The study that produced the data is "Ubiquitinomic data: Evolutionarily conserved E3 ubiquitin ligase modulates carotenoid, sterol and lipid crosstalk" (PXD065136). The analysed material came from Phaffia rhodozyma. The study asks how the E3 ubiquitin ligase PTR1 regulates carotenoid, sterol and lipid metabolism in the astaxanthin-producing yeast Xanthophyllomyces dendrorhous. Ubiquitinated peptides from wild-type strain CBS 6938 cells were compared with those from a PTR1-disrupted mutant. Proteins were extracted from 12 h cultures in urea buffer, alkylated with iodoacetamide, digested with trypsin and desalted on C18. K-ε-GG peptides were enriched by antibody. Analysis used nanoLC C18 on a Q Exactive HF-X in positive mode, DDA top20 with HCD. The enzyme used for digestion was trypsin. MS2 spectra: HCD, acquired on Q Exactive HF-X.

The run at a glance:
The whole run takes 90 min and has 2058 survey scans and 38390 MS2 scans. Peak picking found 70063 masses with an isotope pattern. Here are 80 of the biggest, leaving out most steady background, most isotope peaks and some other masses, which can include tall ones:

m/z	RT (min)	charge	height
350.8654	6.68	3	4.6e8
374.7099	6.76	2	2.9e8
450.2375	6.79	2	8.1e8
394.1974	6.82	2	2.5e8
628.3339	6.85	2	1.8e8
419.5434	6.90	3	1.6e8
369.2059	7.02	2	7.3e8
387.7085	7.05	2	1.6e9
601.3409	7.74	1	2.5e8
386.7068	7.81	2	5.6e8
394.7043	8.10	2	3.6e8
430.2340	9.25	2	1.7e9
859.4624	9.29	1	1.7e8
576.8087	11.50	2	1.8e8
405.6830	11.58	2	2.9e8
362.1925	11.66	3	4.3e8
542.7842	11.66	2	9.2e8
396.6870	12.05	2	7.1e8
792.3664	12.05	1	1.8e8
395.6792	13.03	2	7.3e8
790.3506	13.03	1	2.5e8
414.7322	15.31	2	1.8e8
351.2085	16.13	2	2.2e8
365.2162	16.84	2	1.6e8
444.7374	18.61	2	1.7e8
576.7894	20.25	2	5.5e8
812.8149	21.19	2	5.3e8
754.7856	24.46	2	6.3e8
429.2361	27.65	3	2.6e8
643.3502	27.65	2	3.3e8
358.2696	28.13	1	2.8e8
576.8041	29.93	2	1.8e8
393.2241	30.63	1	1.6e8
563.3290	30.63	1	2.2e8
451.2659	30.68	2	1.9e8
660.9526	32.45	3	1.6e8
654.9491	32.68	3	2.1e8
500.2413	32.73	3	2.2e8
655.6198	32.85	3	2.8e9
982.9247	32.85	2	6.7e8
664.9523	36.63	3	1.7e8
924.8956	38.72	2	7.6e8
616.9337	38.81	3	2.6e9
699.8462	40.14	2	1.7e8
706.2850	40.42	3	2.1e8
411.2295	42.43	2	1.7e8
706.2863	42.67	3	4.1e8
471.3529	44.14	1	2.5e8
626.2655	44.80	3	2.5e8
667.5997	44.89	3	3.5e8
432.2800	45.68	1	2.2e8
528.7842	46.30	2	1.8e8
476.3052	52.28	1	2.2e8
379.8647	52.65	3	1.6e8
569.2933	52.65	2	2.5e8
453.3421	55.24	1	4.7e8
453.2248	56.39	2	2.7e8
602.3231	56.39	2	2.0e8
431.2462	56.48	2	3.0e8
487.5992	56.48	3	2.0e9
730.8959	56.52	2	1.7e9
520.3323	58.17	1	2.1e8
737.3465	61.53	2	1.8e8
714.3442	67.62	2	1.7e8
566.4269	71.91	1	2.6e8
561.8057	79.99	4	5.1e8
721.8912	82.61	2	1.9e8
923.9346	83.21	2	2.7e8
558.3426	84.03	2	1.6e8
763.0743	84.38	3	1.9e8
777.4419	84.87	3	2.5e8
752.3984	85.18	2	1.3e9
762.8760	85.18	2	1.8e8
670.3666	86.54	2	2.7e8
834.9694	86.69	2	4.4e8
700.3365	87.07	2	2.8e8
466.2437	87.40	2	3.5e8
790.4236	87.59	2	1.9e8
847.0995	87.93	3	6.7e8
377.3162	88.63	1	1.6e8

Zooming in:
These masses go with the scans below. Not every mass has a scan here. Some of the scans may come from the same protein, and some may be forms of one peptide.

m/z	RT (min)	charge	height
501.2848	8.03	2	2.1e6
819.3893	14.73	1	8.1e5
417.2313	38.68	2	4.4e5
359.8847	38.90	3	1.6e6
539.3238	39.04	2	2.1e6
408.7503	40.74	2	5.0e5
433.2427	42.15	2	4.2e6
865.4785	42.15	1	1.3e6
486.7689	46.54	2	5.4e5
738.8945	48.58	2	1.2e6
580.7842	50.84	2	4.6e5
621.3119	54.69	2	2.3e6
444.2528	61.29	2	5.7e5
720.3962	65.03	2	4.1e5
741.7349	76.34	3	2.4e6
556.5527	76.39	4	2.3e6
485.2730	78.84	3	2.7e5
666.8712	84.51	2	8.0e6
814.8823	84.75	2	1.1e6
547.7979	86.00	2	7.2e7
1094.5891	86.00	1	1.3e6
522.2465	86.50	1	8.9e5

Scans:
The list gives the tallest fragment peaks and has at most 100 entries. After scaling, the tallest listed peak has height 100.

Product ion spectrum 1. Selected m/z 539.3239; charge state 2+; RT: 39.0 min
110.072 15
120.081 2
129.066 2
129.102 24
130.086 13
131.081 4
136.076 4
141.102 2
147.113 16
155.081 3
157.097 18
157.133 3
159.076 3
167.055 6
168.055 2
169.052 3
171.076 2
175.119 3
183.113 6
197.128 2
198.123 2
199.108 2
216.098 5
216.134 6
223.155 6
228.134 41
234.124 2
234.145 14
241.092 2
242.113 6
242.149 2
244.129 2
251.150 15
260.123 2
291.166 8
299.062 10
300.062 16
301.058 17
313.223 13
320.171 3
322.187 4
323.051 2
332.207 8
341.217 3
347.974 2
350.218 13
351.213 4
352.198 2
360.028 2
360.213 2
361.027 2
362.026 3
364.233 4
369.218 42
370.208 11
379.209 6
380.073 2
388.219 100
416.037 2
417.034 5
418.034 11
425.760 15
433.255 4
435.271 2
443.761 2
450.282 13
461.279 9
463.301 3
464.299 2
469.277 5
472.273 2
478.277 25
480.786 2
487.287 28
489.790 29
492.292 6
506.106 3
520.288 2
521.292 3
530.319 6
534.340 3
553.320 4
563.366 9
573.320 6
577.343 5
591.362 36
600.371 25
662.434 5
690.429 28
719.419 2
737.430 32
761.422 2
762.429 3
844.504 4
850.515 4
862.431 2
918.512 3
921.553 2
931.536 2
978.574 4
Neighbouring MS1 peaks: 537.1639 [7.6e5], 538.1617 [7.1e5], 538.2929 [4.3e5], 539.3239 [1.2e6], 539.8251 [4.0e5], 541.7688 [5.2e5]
Best candidate: VGALHIVPGSK [near certain, 99%]
From: Aspartate aminotransferase (A0A0F7SKG2, Phaffia rhodozyma)
Explained peaks: 110.072 = imm. H | 129.066 = int. GA | 129.102 = a2 | 130.086 = y1-NH3 | 147.113 = y1 | 155.081 = int. PG | 157.097 = b2 | 197.128 = int. VP | 216.134 = y2-H2O | 223.155 = int. LH-CO | 228.134 = b3 | 234.145 = y2 | 242.113 = int. PGS | 242.149 = int. GAL | 251.150 = int. LH | 291.166 = y3 | 313.223 = a4 | 322.187 = int. ALH | 341.217 = b4 | 350.218 = int. HIV | 360.213 = y7-H2O^2 | 364.233 = int. LHI | 369.218 = y7^2 | 370.208 = y4-H2O | 379.209 = int. GALH | 388.219 = y4 | 425.760 = y8^2 | 435.271 = int. ALHI | 450.282 = a5 | 461.279 = y9^2 | 463.301 = int. LHIV | 469.277 = y5-H2O | 478.277 = b5 | 480.786 = y10-H2O^2 | 487.287 = y5 | 489.790 = y10^2 | 530.319 = prec-H2O^2 | 563.366 = a6 | 591.362 = b6 | 600.371 = y6 | 662.434 = a7 | 690.429 = b7 | 719.419 = y7-H2O | 737.430 = y7 | 844.504 = b9 | 850.515 = y8 | 921.553 = y9 | 931.536 = b10 | 978.574 = y10

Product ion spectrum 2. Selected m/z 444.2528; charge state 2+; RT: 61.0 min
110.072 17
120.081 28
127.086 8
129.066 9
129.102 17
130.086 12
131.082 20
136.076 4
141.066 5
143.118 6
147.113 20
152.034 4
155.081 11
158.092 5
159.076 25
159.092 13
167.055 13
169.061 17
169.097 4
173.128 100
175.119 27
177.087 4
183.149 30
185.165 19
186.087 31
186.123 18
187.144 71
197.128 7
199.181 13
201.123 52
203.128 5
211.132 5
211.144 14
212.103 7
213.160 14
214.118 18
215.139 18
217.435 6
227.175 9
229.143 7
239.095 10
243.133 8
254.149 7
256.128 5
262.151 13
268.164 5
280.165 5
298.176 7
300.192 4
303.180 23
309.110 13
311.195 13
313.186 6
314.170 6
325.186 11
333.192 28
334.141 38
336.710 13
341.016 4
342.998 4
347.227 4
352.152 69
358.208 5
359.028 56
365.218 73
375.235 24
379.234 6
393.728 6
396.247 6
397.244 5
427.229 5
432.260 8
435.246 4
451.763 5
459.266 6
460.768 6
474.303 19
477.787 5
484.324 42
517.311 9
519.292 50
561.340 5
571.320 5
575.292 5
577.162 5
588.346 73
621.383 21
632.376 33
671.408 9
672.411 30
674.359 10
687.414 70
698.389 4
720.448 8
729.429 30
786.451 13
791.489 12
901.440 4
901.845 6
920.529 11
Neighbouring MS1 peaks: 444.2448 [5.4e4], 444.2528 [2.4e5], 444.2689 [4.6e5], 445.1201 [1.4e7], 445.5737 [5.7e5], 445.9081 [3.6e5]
Best candidate: TGPLSVWK [near certain, 99%]
From: Uncharacterized protein (A0A0F7SGG5, Phaffia rhodozyma)
Explained peaks: 129.102 = y1-H2O | 130.086 = y1-NH3 | 131.082 = a2 | 141.066 = b2-H2O | 147.113 = y1 | 159.076 = b2 | 159.092 = imm. W | 256.128 = b3 | 268.164 = int. GPL | 280.165 = int. PLS-H2O | 298.176 = int. PLS | 333.192 = y2 | 365.218 = y6^2 | 393.728 = y7^2 | 397.244 = int. PLSV | 432.260 = y3 | 435.246 = prec-H2O^2 | 519.292 = y4 | 632.376 = y5 | 729.429 = y6 | 786.451 = y7
Looks chimeric with: SLVNVLSR/2 at m/z 444.27, with 175.119 = y1 | 201.123 = b2 | 262.151 = y2 | 300.192 = b3 | 375.235 = y3 | 474.303 = y4 | 588.346 = y5 | 687.414 = y6

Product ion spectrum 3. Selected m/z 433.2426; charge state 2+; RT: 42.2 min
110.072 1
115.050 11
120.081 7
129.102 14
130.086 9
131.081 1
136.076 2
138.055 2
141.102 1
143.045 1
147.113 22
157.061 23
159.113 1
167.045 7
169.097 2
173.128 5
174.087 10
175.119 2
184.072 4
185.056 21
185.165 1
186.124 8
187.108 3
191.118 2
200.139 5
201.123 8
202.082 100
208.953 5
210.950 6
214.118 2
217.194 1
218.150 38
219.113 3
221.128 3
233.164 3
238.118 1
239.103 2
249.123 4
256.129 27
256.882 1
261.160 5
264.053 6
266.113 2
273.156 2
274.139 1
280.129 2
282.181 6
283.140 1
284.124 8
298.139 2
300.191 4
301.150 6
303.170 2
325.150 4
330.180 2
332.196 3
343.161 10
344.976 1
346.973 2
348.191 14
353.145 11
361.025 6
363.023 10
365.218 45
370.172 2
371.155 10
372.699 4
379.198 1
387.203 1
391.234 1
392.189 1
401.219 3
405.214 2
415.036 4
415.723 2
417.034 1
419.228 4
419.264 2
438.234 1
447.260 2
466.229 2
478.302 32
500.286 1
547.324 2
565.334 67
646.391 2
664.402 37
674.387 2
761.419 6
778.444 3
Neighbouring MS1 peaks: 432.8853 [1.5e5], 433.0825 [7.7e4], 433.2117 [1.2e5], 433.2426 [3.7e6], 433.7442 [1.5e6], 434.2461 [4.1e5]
Best candidate: SNVSIFAK [near certain, 99%]
From: Aspartate aminotransferase (A0A0F7SKG2, Phaffia rhodozyma)
Explained peaks: 120.081 = imm. F | 129.102 = y1-H2O | 130.086 = y1-NH3 | 147.113 = y1 | 159.113 = int. VS-CO | 169.097 = int. VS-H2O | 174.087 = a2 | 184.072 = b2-H2O | 185.056 = b2-NH3 | 186.124 = int. NV-CO | 187.108 = int. VS | 191.118 = int. FA-CO | 200.139 = y2-H2O | 201.123 = y2-NH3 | 202.082 = b2 | 214.118 = int. NV | 218.150 = y2 | 219.113 = int. FA | 233.164 = int. IF-CO | 261.160 = int. IF | 273.156 = a3 | 282.181 = int. VSI-H2O | 283.140 = b3-H2O | 284.124 = b3-NH3 | 300.191 = int. VSI | 301.150 = b3 | 332.196 = int. IFA | 348.191 = y3-NH3 | 365.218 = y3 | 370.172 = b4-H2O | 371.155 = b4-NH3 | 419.228 = int. SIFA | 447.260 = int. VSIF | 478.302 = y4 | 547.324 = y5-H2O | 565.334 = y5 | 646.391 = y6-H2O | 664.402 = y6 | 761.419 = y7-NH3 | 778.444 = y7

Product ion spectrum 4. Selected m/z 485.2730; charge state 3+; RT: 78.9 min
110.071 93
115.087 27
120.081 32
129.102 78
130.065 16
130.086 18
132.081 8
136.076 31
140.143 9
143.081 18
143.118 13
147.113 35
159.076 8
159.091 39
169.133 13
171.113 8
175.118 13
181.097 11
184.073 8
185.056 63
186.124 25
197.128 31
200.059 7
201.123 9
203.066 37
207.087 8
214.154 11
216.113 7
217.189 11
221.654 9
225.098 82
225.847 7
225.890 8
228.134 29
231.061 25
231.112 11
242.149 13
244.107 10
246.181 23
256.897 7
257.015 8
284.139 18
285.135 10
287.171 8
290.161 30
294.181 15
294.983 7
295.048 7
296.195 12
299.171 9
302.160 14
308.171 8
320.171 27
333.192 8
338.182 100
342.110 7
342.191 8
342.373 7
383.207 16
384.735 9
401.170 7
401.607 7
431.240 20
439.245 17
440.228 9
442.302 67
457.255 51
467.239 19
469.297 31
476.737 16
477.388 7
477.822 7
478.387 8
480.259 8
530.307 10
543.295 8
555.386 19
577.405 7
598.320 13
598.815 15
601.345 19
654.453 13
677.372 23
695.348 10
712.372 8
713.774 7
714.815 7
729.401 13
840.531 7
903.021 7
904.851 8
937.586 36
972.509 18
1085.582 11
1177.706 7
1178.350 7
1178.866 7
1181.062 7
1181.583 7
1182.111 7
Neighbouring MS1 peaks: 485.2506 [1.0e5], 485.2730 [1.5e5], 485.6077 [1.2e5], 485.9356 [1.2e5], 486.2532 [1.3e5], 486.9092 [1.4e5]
Best candidate: DDTGKPWVLPVVK [near certain, 99%]
From: Aspartate aminotransferase (A0A0F7SKG2, Phaffia rhodozyma)
Explained peaks: 129.102 = y1-H2O | 130.086 = y1-NH3 | 147.113 = y1 | 159.091 = imm. W | 203.066 = a2 | 221.654 = y4^2 | 231.061 = b2 | 246.181 = y2 | 442.302 = y4 | 469.297 = y8^2 | 555.386 = y5 | 654.453 = y6 | 840.531 = y7 | 937.586 = y8

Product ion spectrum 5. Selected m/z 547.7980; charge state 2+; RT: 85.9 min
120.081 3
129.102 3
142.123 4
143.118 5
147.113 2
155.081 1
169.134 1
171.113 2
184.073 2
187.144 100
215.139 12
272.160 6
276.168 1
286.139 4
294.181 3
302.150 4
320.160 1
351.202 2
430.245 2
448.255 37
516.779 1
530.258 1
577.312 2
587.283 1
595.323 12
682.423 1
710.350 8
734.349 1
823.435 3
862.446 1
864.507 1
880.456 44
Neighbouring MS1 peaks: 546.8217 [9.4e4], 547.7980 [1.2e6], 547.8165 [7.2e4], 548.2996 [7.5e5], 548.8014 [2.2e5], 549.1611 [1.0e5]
Best candidate: TIGLDFPGFK [near certain, 99%]
From: Aspartate aminotransferase (A0A0F7SKG2, Phaffia rhodozyma)
Explained peaks: 120.081 = imm. F | 129.102 = y1-H2O | 143.118 = int. IG-CO | 147.113 = y1 | 155.081 = int. PG | 171.113 = int. IG | 187.144 = a2 | 215.139 = b2 | 272.160 = b3 | 276.168 = y2-H2O | 286.139 = int. GLD | 294.181 = y2 | 302.150 = int. FPG | 351.202 = y3 | 430.245 = y4-H2O | 448.255 = y4 | 595.323 = y5 | 710.350 = y6 | 823.435 = y7 | 862.446 = y8-H2O | 880.456 = y8

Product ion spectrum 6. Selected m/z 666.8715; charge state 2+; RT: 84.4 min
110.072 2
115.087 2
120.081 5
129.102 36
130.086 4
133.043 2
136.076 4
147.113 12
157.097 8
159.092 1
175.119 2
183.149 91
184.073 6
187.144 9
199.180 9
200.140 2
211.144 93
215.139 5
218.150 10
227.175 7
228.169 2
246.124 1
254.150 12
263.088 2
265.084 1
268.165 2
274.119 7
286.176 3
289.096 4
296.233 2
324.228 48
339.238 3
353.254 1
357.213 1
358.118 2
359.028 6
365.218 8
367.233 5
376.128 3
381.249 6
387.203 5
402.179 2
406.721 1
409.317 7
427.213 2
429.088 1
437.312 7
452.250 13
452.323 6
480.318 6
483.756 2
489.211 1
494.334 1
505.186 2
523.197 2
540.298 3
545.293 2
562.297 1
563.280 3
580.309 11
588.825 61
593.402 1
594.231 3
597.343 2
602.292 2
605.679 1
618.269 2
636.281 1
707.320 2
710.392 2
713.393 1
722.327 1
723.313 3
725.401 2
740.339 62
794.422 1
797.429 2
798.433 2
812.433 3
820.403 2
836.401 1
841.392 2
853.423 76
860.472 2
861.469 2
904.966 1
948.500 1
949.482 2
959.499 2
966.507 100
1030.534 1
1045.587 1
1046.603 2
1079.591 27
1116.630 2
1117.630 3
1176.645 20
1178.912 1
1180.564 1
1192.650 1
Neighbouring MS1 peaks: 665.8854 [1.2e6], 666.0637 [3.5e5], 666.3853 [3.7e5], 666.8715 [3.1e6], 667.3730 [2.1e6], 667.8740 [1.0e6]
Best candidate: GVPLLIC(+57.02)QSFAK [near certain, 99%]
From: Aspartate aminotransferase (A0A0F7SKG2, Phaffia rhodozyma)
Explained peaks: 120.081 = imm. F | 129.102 = a2 | 130.086 = y1-NH3 | 133.043 = imm. C(cam) | 147.113 = y1 | 157.097 = b2 | 183.149 = int. PL-CO | 199.180 = int. LL-CO | 200.140 = y2-H2O | 211.144 = int. PL | 218.150 = y2 | 227.175 = int. LL | 254.150 = b3 | 289.096 = int. C(+57.02)Q | 324.228 = int. PLL | 339.238 = a4 | 358.118 = int. C(+57.02)QS-H2O | 365.218 = y3 | 367.233 = b4 | 376.128 = int. C(+57.02)QS | 387.203 = int. LIC(+57.02) | 402.179 = int. IC(+57.02)Q | 427.213 = y7^2 | 437.312 = int. PLLI | 452.250 = y4 | 452.323 = a5 | 480.318 = b5 | 483.756 = y8^2 | 489.211 = int. IC(+57.02)QS | 523.197 = int. C(+57.02)QSF | 540.298 = y9^2 | 562.297 = y5-H2O | 563.280 = y5-NH3 | 580.309 = y5 | 588.825 = y10^2 | 593.402 = b6 | 597.343 = int. PLLIC(+57.02) | 722.327 = y6-H2O | 723.313 = y6-NH3 | 725.401 = int. PLLIC(+57.02)Q | 740.339 = y6 | 836.401 = y7-NH3 | 853.423 = y7 | 948.500 = y8-H2O | 949.482 = y8-NH3 | 966.507 = y8 | 1079.591 = y9 | 1176.645 = y10

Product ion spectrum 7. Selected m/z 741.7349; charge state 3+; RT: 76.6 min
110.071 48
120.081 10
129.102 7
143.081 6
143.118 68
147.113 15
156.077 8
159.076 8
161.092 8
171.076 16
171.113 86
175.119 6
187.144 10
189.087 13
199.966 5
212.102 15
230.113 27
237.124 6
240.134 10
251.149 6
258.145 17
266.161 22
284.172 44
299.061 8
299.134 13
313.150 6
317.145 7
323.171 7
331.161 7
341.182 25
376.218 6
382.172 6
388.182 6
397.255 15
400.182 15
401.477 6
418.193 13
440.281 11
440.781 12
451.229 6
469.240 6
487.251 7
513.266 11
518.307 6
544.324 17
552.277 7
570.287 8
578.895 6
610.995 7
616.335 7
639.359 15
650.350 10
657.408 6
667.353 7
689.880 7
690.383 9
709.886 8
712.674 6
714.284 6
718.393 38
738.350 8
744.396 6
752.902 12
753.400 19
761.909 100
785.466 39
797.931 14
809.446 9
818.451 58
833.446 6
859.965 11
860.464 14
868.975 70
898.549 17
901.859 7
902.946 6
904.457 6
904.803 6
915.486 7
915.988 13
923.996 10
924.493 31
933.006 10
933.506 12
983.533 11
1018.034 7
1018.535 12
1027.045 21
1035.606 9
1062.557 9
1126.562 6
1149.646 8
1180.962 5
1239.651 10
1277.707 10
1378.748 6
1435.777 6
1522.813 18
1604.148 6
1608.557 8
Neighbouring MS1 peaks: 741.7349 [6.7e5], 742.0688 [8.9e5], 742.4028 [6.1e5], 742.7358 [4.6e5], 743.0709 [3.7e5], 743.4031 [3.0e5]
Best candidate: VASTQTISGTGANHLGALFLHK [near certain, 99%]
From: Aspartate aminotransferase (A0A0F7SKG2, Phaffia rhodozyma)
Explained peaks: 110.071 = imm. H | 120.081 = imm. F | 129.102 = y1-H2O | 143.118 = a2 | 147.113 = y1 | 159.076 = int. AS | 161.092 = int. ST-CO | 171.076 = int. ST-H2O | 171.113 = b2 | 189.087 = int. ST | 212.102 = int. TQ-H2O | 230.113 = int. TQ | 240.134 = b3-H2O | 251.149 = int. HL | 258.145 = b3 | 266.161 = y2-H2O | 284.172 = y2 | 299.134 = int. STQ-H2O | 313.150 = int. TQT-H2O | 317.145 = int. STQ | 331.161 = int. TQT | 341.182 = b4-H2O | 388.182 = int. ASTQ | 397.255 = y3 | 418.193 = int. STQT | 469.240 = b5-H2O | 487.251 = b5 | 518.307 = y9^2 | 544.324 = y4 | 570.287 = b6-H2O | 639.359 = y12^2 | 657.408 = y5 | 689.880 = y13^2 | 690.383 = y13^2 M+1 | 709.886 = y14-NH3^2 | 718.393 = y14^2 | 752.902 = y15-H2O^2 | 753.400 = y15-NH3^2 | 761.909 = y15^2 | 785.466 = y7 | 809.446 = y16-H2O^2 | 818.451 = y16^2 | 859.965 = y17-H2O^2 | 860.464 = y17-NH3^2 | 868.975 = y17^2 | 898.549 = y8 | 923.996 = y18-H2O^2 | 924.493 = y18-NH3^2 | 933.006 = y18^2 | 933.506 = y18^2 M+1 | 983.533 = y19^2 | 1018.034 = y20-H2O^2 | 1018.535 = y20-NH3^2 | 1027.045 = y20^2 | 1035.606 = y9 | 1062.557 = y21^2 | 1149.646 = y10 | 1277.707 = y12 | 1378.748 = y13 | 1435.777 = y14 | 1522.813 = y15

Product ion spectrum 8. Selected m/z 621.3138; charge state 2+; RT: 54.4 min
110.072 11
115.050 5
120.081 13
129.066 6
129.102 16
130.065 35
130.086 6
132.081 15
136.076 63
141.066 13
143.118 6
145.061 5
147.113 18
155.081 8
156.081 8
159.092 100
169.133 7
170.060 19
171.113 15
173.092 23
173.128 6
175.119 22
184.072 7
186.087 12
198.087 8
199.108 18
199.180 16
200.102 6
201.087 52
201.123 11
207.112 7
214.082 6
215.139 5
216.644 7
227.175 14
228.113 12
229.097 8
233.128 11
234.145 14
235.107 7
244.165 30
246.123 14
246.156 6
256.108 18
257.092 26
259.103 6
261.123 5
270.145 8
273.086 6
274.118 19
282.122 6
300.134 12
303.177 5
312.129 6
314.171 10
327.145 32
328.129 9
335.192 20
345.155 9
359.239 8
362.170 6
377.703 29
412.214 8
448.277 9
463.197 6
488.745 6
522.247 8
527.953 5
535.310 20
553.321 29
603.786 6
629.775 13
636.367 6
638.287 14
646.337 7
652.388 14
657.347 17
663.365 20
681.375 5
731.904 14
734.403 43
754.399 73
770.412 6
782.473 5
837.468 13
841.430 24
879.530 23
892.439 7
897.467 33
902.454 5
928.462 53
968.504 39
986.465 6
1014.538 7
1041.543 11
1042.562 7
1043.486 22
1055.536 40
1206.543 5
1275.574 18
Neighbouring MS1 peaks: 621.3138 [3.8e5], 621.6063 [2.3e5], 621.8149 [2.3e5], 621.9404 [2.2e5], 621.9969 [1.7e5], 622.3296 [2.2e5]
Best candidate: AEISSPPAWGAR [very likely, 90%]
From: Aspartate aminotransferase (A0A0F7SKG2, Phaffia rhodozyma)
Explained peaks: 159.092 = imm. W | 173.092 = a2 | 175.119 = y1 | 201.087 = b2 | 246.156 = y2 | 303.177 = y3 | 314.171 = b3 | 377.703 = y7^2 | 412.214 = y8-H2O^2 | 657.347 = y6 | 754.399 = y7 | 841.430 = y8 | 928.462 = y9 | 1041.543 = y10
Looks chimeric with: WSAYAQSLTSK/2 at m/z 621.31, with 147.113 = y1 | 234.145 = y2 | 274.118 = b2 | 335.192 = y3 | 345.155 = b3 | 448.277 = y4 | 535.310 = y5 | 663.365 = y6 | 734.403 = y7 | 897.467 = y8 | 968.504 = y9 | 1055.536 = y10

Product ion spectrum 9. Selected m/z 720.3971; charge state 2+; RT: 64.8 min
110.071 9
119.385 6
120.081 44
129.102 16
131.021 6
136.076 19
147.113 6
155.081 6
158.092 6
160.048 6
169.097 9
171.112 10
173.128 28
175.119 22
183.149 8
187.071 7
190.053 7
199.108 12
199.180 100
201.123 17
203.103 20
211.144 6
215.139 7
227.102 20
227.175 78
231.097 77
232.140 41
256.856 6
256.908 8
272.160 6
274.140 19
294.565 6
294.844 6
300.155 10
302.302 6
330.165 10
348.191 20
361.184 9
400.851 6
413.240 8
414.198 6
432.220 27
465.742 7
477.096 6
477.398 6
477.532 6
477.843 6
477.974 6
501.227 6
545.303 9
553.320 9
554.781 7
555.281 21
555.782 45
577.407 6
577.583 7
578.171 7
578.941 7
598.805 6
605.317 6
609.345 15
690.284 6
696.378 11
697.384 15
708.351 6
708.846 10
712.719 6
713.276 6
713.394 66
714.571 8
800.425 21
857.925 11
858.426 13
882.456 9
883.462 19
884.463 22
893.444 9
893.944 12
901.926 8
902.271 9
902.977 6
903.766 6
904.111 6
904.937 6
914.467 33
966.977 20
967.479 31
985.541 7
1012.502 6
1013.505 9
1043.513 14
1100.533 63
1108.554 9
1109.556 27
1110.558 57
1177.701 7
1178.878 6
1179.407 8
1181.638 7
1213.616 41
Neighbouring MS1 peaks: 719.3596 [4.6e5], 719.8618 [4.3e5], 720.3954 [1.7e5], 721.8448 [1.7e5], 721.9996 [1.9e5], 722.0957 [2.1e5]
Best candidate: LILGENSPAIAEGR [near certain, 99%]
From: Aspartate aminotransferase (A0A0F7SKG2, Phaffia rhodozyma)
Explained peaks: 158.092 = y1-NH3 | 175.119 = y1 | 199.180 = a2 | 227.175 = b2 | 232.140 = y2 | 300.155 = int. LGE | 348.191 = y7-H2O^2 | 361.184 = y3 | 413.240 = int. ILGE | 414.198 = int. LGEN | 432.220 = y4 | 545.303 = y5 | 598.805 = y12-NH3^2 | 713.394 = y7 | 800.425 = y8 | 914.467 = y9 | 1043.513 = y10 | 1100.533 = y11 | 1213.616 = y12

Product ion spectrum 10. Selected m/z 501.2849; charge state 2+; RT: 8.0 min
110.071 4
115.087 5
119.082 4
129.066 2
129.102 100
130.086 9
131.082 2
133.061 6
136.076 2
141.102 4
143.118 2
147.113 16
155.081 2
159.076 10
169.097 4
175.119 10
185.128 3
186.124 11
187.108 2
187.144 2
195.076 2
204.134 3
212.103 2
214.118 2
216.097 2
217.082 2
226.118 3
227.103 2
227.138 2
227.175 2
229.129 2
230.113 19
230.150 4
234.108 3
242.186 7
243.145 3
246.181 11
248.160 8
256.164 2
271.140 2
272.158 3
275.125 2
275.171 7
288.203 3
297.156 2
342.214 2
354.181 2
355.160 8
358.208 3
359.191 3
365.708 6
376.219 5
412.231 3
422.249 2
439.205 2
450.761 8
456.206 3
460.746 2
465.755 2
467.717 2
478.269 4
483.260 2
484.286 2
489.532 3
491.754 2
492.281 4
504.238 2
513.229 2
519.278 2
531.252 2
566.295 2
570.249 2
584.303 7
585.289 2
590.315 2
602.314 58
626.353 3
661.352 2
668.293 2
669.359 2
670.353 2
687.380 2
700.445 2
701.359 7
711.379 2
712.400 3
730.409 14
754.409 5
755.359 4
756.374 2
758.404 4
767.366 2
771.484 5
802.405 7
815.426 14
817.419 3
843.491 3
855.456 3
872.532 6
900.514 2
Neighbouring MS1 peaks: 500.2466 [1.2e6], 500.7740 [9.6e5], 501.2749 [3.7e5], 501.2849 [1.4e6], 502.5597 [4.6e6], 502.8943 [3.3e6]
Best candidate: TGLKPEQTK [near certain, 99%]
From: Aspartate aminotransferase (A0A0F7SKG2, Phaffia rhodozyma)
Explained peaks: 129.102 = y1-H2O | 130.086 = y1-NH3 | 131.082 = a2 | 147.113 = y1 | 159.076 = b2 | 230.150 = y2-H2O | 248.160 = y2 | 272.158 = b3 | 355.160 = int. PEQ | 358.208 = y3-H2O | 359.191 = y3-NH3 | 365.708 = y6^2 | 376.219 = y3 | 422.249 = y7^2 | 450.761 = y8^2 | 456.206 = int. PEQT | 483.260 = int. KPEQ | 492.281 = prec-H2O^2 | 584.303 = y5-H2O | 585.289 = y5-NH3 | 602.314 = y5 | 626.353 = b6 | 712.400 = y6-H2O | 730.409 = y6 | 754.409 = b7 | 843.491 = y7 | 855.456 = b8 | 900.514 = y8

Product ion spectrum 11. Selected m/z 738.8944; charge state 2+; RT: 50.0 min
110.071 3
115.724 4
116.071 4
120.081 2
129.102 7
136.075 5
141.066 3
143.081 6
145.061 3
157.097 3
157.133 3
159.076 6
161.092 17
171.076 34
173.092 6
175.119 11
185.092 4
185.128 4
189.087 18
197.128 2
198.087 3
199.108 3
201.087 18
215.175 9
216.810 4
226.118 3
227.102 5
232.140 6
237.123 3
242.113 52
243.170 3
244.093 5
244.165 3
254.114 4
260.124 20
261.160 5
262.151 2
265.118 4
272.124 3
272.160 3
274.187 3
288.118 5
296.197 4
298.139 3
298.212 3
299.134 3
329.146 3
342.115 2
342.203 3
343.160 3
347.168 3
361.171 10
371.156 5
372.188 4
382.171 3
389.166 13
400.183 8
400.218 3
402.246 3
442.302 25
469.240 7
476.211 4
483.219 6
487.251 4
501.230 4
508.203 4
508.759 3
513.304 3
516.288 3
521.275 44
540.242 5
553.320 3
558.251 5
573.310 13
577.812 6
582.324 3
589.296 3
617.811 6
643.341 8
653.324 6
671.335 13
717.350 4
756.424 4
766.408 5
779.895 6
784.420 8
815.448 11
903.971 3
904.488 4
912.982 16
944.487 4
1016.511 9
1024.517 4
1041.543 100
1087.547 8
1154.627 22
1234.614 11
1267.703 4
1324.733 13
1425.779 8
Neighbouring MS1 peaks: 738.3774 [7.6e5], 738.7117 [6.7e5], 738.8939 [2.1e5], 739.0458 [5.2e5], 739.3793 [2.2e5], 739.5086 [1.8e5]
Best candidate: unidentified

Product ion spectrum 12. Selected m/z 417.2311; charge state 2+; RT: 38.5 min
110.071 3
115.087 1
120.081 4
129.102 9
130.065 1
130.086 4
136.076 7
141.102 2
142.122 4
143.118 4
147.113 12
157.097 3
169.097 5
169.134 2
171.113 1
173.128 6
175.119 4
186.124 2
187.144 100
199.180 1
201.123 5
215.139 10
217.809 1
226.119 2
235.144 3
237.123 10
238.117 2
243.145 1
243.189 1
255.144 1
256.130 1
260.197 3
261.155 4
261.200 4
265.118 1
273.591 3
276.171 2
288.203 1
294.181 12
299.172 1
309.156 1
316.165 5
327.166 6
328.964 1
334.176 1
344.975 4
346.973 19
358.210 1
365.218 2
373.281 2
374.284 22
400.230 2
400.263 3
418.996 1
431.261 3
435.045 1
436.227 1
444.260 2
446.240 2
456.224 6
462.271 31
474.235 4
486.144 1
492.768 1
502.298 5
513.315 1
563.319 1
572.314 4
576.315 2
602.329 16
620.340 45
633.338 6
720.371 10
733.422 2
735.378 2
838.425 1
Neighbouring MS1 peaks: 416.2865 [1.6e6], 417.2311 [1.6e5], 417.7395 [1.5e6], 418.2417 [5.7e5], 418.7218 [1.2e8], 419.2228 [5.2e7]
Best candidate: ISMAGLNK [very likely, 90%]
From: Aspartate aminotransferase (A0A0F7SKG2, Phaffia rhodozyma)
Explained peaks: 129.102 = y1-H2O | 130.086 = y1-NH3 | 147.113 = y1 | 173.128 = a2 | 201.123 = b2 | 243.145 = y2-H2O | 261.155 = y2 | 431.261 = y4 | 502.298 = y5 | 633.338 = y6 | 720.371 = y7
Looks chimeric with: TIGTPAFK/2 at m/z 417.74, with 215.139 = b2 | 294.181 = y2 | 365.218 = y3 | 462.271 = y4 | 563.319 = y5 | 620.340 = y6 | 733.422 = y7

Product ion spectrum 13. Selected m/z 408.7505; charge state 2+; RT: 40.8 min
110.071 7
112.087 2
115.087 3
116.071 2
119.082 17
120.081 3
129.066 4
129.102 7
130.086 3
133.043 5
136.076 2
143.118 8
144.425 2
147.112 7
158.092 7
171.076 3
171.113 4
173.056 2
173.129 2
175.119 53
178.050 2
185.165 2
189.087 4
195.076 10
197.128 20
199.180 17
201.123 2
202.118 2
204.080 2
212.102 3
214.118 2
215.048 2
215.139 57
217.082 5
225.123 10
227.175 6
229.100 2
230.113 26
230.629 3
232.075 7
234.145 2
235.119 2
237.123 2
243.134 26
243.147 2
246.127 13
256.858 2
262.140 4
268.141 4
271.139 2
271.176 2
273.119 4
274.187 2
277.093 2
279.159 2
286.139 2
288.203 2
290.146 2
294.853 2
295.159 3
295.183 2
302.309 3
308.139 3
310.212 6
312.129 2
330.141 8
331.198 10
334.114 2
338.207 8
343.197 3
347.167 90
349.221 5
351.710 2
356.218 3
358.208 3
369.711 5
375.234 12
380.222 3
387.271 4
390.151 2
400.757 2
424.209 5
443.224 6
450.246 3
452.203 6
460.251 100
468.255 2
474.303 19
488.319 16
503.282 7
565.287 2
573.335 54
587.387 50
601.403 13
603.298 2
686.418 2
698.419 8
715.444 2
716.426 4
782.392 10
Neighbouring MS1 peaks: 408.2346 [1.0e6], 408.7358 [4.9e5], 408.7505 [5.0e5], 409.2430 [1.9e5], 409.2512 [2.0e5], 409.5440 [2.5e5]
Best candidate: TQLVSLR [near certain, 99%]
From: GDPGTP exchange factor Sec2p (A0A0F7SN94, Phaffia rhodozyma)
Explained peaks: 112.087 = imm. R-NH3 | 158.092 = y1-NH3 | 175.119 = y1 | 202.118 = a2 | 212.102 = b2-H2O | 230.113 = b2 | 271.176 = y2-NH3 | 288.203 = y2 | 343.197 = b3 | 349.221 = y6-H2O^2 | 358.208 = y3-NH3 | 375.234 = y3 | 474.303 = y4 | 587.387 = y5 | 698.419 = y6-NH3 | 715.444 = y6

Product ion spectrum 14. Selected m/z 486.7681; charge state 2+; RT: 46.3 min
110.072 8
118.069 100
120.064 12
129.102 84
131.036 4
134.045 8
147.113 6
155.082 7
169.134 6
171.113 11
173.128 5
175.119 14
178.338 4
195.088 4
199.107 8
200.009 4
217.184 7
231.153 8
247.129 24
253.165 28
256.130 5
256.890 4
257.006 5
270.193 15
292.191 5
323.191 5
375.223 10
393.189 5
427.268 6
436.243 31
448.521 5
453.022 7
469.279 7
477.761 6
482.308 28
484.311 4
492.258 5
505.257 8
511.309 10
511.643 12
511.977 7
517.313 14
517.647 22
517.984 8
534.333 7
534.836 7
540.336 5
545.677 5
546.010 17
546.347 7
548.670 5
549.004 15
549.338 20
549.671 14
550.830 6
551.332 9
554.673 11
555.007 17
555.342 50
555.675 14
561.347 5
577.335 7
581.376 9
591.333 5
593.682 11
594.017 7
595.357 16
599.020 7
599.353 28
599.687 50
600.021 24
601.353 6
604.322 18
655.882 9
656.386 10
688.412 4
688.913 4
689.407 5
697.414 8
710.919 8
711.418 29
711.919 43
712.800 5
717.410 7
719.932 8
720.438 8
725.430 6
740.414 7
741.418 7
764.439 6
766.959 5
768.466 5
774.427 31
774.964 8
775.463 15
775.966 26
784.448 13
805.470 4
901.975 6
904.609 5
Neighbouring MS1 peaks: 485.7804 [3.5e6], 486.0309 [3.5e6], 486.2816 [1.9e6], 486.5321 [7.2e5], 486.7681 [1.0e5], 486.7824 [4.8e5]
Best candidate: TPGLVC(+57.02)GIR [very likely, 90%]
From: Uncharacterized protein (A0A0F7SGG5, Phaffia rhodozyma)
Explained peaks: 171.113 = a2 | 175.119 = y1 | 199.107 = b2 | 256.130 = b3 | 270.193 = y2-H2O | 436.243 = y8^2 | 477.761 = prec-H2O^2 | 505.257 = y4 | 604.322 = y5 | 717.410 = y6 | 774.427 = y7

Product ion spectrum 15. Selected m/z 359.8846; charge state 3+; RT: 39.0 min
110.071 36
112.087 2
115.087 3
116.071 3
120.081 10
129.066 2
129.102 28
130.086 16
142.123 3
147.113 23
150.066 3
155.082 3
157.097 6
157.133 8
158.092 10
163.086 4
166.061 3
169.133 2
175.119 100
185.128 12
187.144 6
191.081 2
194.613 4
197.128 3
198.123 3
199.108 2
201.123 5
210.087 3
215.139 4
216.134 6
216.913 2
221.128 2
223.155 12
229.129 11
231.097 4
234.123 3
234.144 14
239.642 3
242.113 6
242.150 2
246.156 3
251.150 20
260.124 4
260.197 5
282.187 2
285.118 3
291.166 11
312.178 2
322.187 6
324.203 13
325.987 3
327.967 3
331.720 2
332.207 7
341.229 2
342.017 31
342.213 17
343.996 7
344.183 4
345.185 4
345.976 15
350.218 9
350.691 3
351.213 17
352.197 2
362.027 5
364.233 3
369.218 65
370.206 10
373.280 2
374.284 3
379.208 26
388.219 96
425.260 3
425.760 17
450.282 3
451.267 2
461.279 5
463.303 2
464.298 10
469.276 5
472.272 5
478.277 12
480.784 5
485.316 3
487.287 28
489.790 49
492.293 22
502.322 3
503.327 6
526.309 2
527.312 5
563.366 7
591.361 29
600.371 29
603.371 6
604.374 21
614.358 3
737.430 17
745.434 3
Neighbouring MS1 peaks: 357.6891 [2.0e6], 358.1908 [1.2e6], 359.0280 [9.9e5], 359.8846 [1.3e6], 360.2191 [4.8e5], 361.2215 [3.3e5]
The same neutral mass as scan 1, at another charge and at about the same time. Shared peaks include that scan's y4, y5, y6, y7, y7^2, y8^2, y9^2 and y10^2.
Best candidate: VGALHIVPGSK [near certain, 99%]
From: Aspartate aminotransferase (A0A0F7SKG2, Phaffia rhodozyma)
Explained peaks: 110.071 = imm. H | 129.066 = int. GA | 129.102 = a2 | 130.086 = y1-NH3 | 147.113 = y1 | 155.082 = int. PG | 157.097 = b2 | 157.133 = int. AL-CO | 169.133 = int. VP-CO | 185.128 = int. AL | 194.613 = y4^2 | 197.128 = int. VP | 216.134 = y2-H2O | 223.155 = int. LH-CO | 234.144 = y2 | 239.642 = b5^2 | 242.113 = int. PGS | 242.150 = int. GAL | 251.150 = int. LH | 291.166 = y3 | 322.187 = int. ALH | 350.218 = int. HIV | 364.233 = int. LHI | 369.218 = y7^2 | 370.206 = y4-H2O | 379.208 = int. GALH | 388.219 = y4 | 425.760 = y8^2 | 450.282 = a5 | 461.279 = y9^2 | 463.303 = int. LHIV | 469.276 = y5-H2O | 478.277 = b5 | 480.784 = y10-H2O^2 | 487.287 = y5 | 489.790 = y10^2 | 563.366 = a6 | 591.361 = b6 | 600.371 = y6 | 737.430 = y7

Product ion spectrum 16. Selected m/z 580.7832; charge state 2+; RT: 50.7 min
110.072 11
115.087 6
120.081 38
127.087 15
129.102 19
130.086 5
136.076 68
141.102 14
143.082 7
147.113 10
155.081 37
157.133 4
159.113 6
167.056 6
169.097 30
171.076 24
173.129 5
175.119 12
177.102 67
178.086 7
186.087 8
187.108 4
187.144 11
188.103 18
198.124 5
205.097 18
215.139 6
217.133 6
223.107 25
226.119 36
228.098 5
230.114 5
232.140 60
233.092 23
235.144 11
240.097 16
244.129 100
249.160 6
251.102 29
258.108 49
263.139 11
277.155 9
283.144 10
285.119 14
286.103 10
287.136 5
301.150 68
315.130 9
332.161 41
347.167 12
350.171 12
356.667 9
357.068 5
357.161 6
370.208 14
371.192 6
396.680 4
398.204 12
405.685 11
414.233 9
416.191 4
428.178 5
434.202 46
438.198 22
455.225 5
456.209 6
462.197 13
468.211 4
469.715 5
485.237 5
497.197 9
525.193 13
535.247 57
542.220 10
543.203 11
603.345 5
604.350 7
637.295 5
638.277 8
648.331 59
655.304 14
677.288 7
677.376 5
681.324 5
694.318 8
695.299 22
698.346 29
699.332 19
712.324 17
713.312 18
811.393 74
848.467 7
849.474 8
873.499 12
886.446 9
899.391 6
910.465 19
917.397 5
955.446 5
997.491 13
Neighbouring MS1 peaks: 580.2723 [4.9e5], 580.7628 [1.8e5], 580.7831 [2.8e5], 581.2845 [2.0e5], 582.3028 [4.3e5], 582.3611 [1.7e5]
Best candidate: YSVYLTSN(+0.98)GR [near certain, 99%]
From: Aspartate aminotransferase (A0A0F7SKG2, Phaffia rhodozyma)
Explained peaks: 136.076 = imm. Y | 175.119 = y1 | 223.107 = a2 | 232.140 = y2 | 233.092 = b2-H2O | 251.102 = b2 | 332.161 = b3-H2O | 347.167 = y3 | 350.171 = b3 | 416.191 = y4-H2O | 434.202 = y4 | 535.247 = y5 | 648.331 = y6 | 811.393 = y7 | 910.465 = y8 | 997.491 = y9

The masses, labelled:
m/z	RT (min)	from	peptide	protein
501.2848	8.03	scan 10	TGLKPEQTK	Aspartate aminotransferase (A0A0F7SKG2)
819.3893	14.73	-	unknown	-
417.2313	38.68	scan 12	ISMAGLNK	Aspartate aminotransferase (A0A0F7SKG2)
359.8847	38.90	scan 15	VGALHIVPGSK	Aspartate aminotransferase (A0A0F7SKG2)
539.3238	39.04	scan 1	VGALHIVPGSK	Aspartate aminotransferase (A0A0F7SKG2)
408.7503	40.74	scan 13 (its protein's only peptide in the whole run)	TQLVSLR	GDPGTP exchange factor Sec2p (A0A0F7SN94) (rests on one peptide)
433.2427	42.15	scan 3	SNVSIFAK	Aspartate aminotransferase (A0A0F7SKG2)
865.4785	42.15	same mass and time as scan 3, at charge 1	SNVSIFAK	Aspartate aminotransferase (A0A0F7SKG2)
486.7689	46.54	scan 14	TPGLVC(+57.02)GIR	Uncharacterized protein (A0A0F7SGG5)
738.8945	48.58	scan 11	unknown	-
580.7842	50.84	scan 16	YSVYLTSN(+0.98)GR	Aspartate aminotransferase (A0A0F7SKG2)
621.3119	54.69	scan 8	AEISSPPAWGAR	Aspartate aminotransferase (A0A0F7SKG2)
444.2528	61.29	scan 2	TGPLSVWK	Uncharacterized protein (A0A0F7SGG5)
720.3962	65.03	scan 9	LILGENSPAIAEGR	Aspartate aminotransferase (A0A0F7SKG2)
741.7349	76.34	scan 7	VASTQTISGTGANHLGALFLHK	Aspartate aminotransferase (A0A0F7SKG2)
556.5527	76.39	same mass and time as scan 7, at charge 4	VASTQTISGTGANHLGALFLHK	Aspartate aminotransferase (A0A0F7SKG2)
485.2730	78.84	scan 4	DDTGKPWVLPVVK	Aspartate aminotransferase (A0A0F7SKG2)
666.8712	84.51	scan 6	GVPLLIC(+57.02)QSFAK	Aspartate aminotransferase (A0A0F7SKG2)
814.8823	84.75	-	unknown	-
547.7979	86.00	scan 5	TIGLDFPGFK	Aspartate aminotransferase (A0A0F7SKG2)
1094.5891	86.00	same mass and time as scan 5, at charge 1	TIGLDFPGFK	Aspartate aminotransferase (A0A0F7SKG2)
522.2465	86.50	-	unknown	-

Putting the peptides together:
- Scans 1, 3, 4, 5, 6, 7, 8, 9, 10, 12, 15 and 16: 11 peptides of Aspartate aminotransferase (A0A0F7SKG2, Phaffia rhodozyma). These scans cover residues 42-54, 86-121, 163-172, 245-256, 265-275, 291-302, 361-369 and 375-400 of its 413 residues.
- Scans 2 and 14: 2 peptides of Uncharacterized protein (A0A0F7SGG5, Phaffia rhodozyma). These scans cover residues 309-317 and 337-344 of its 362 residues.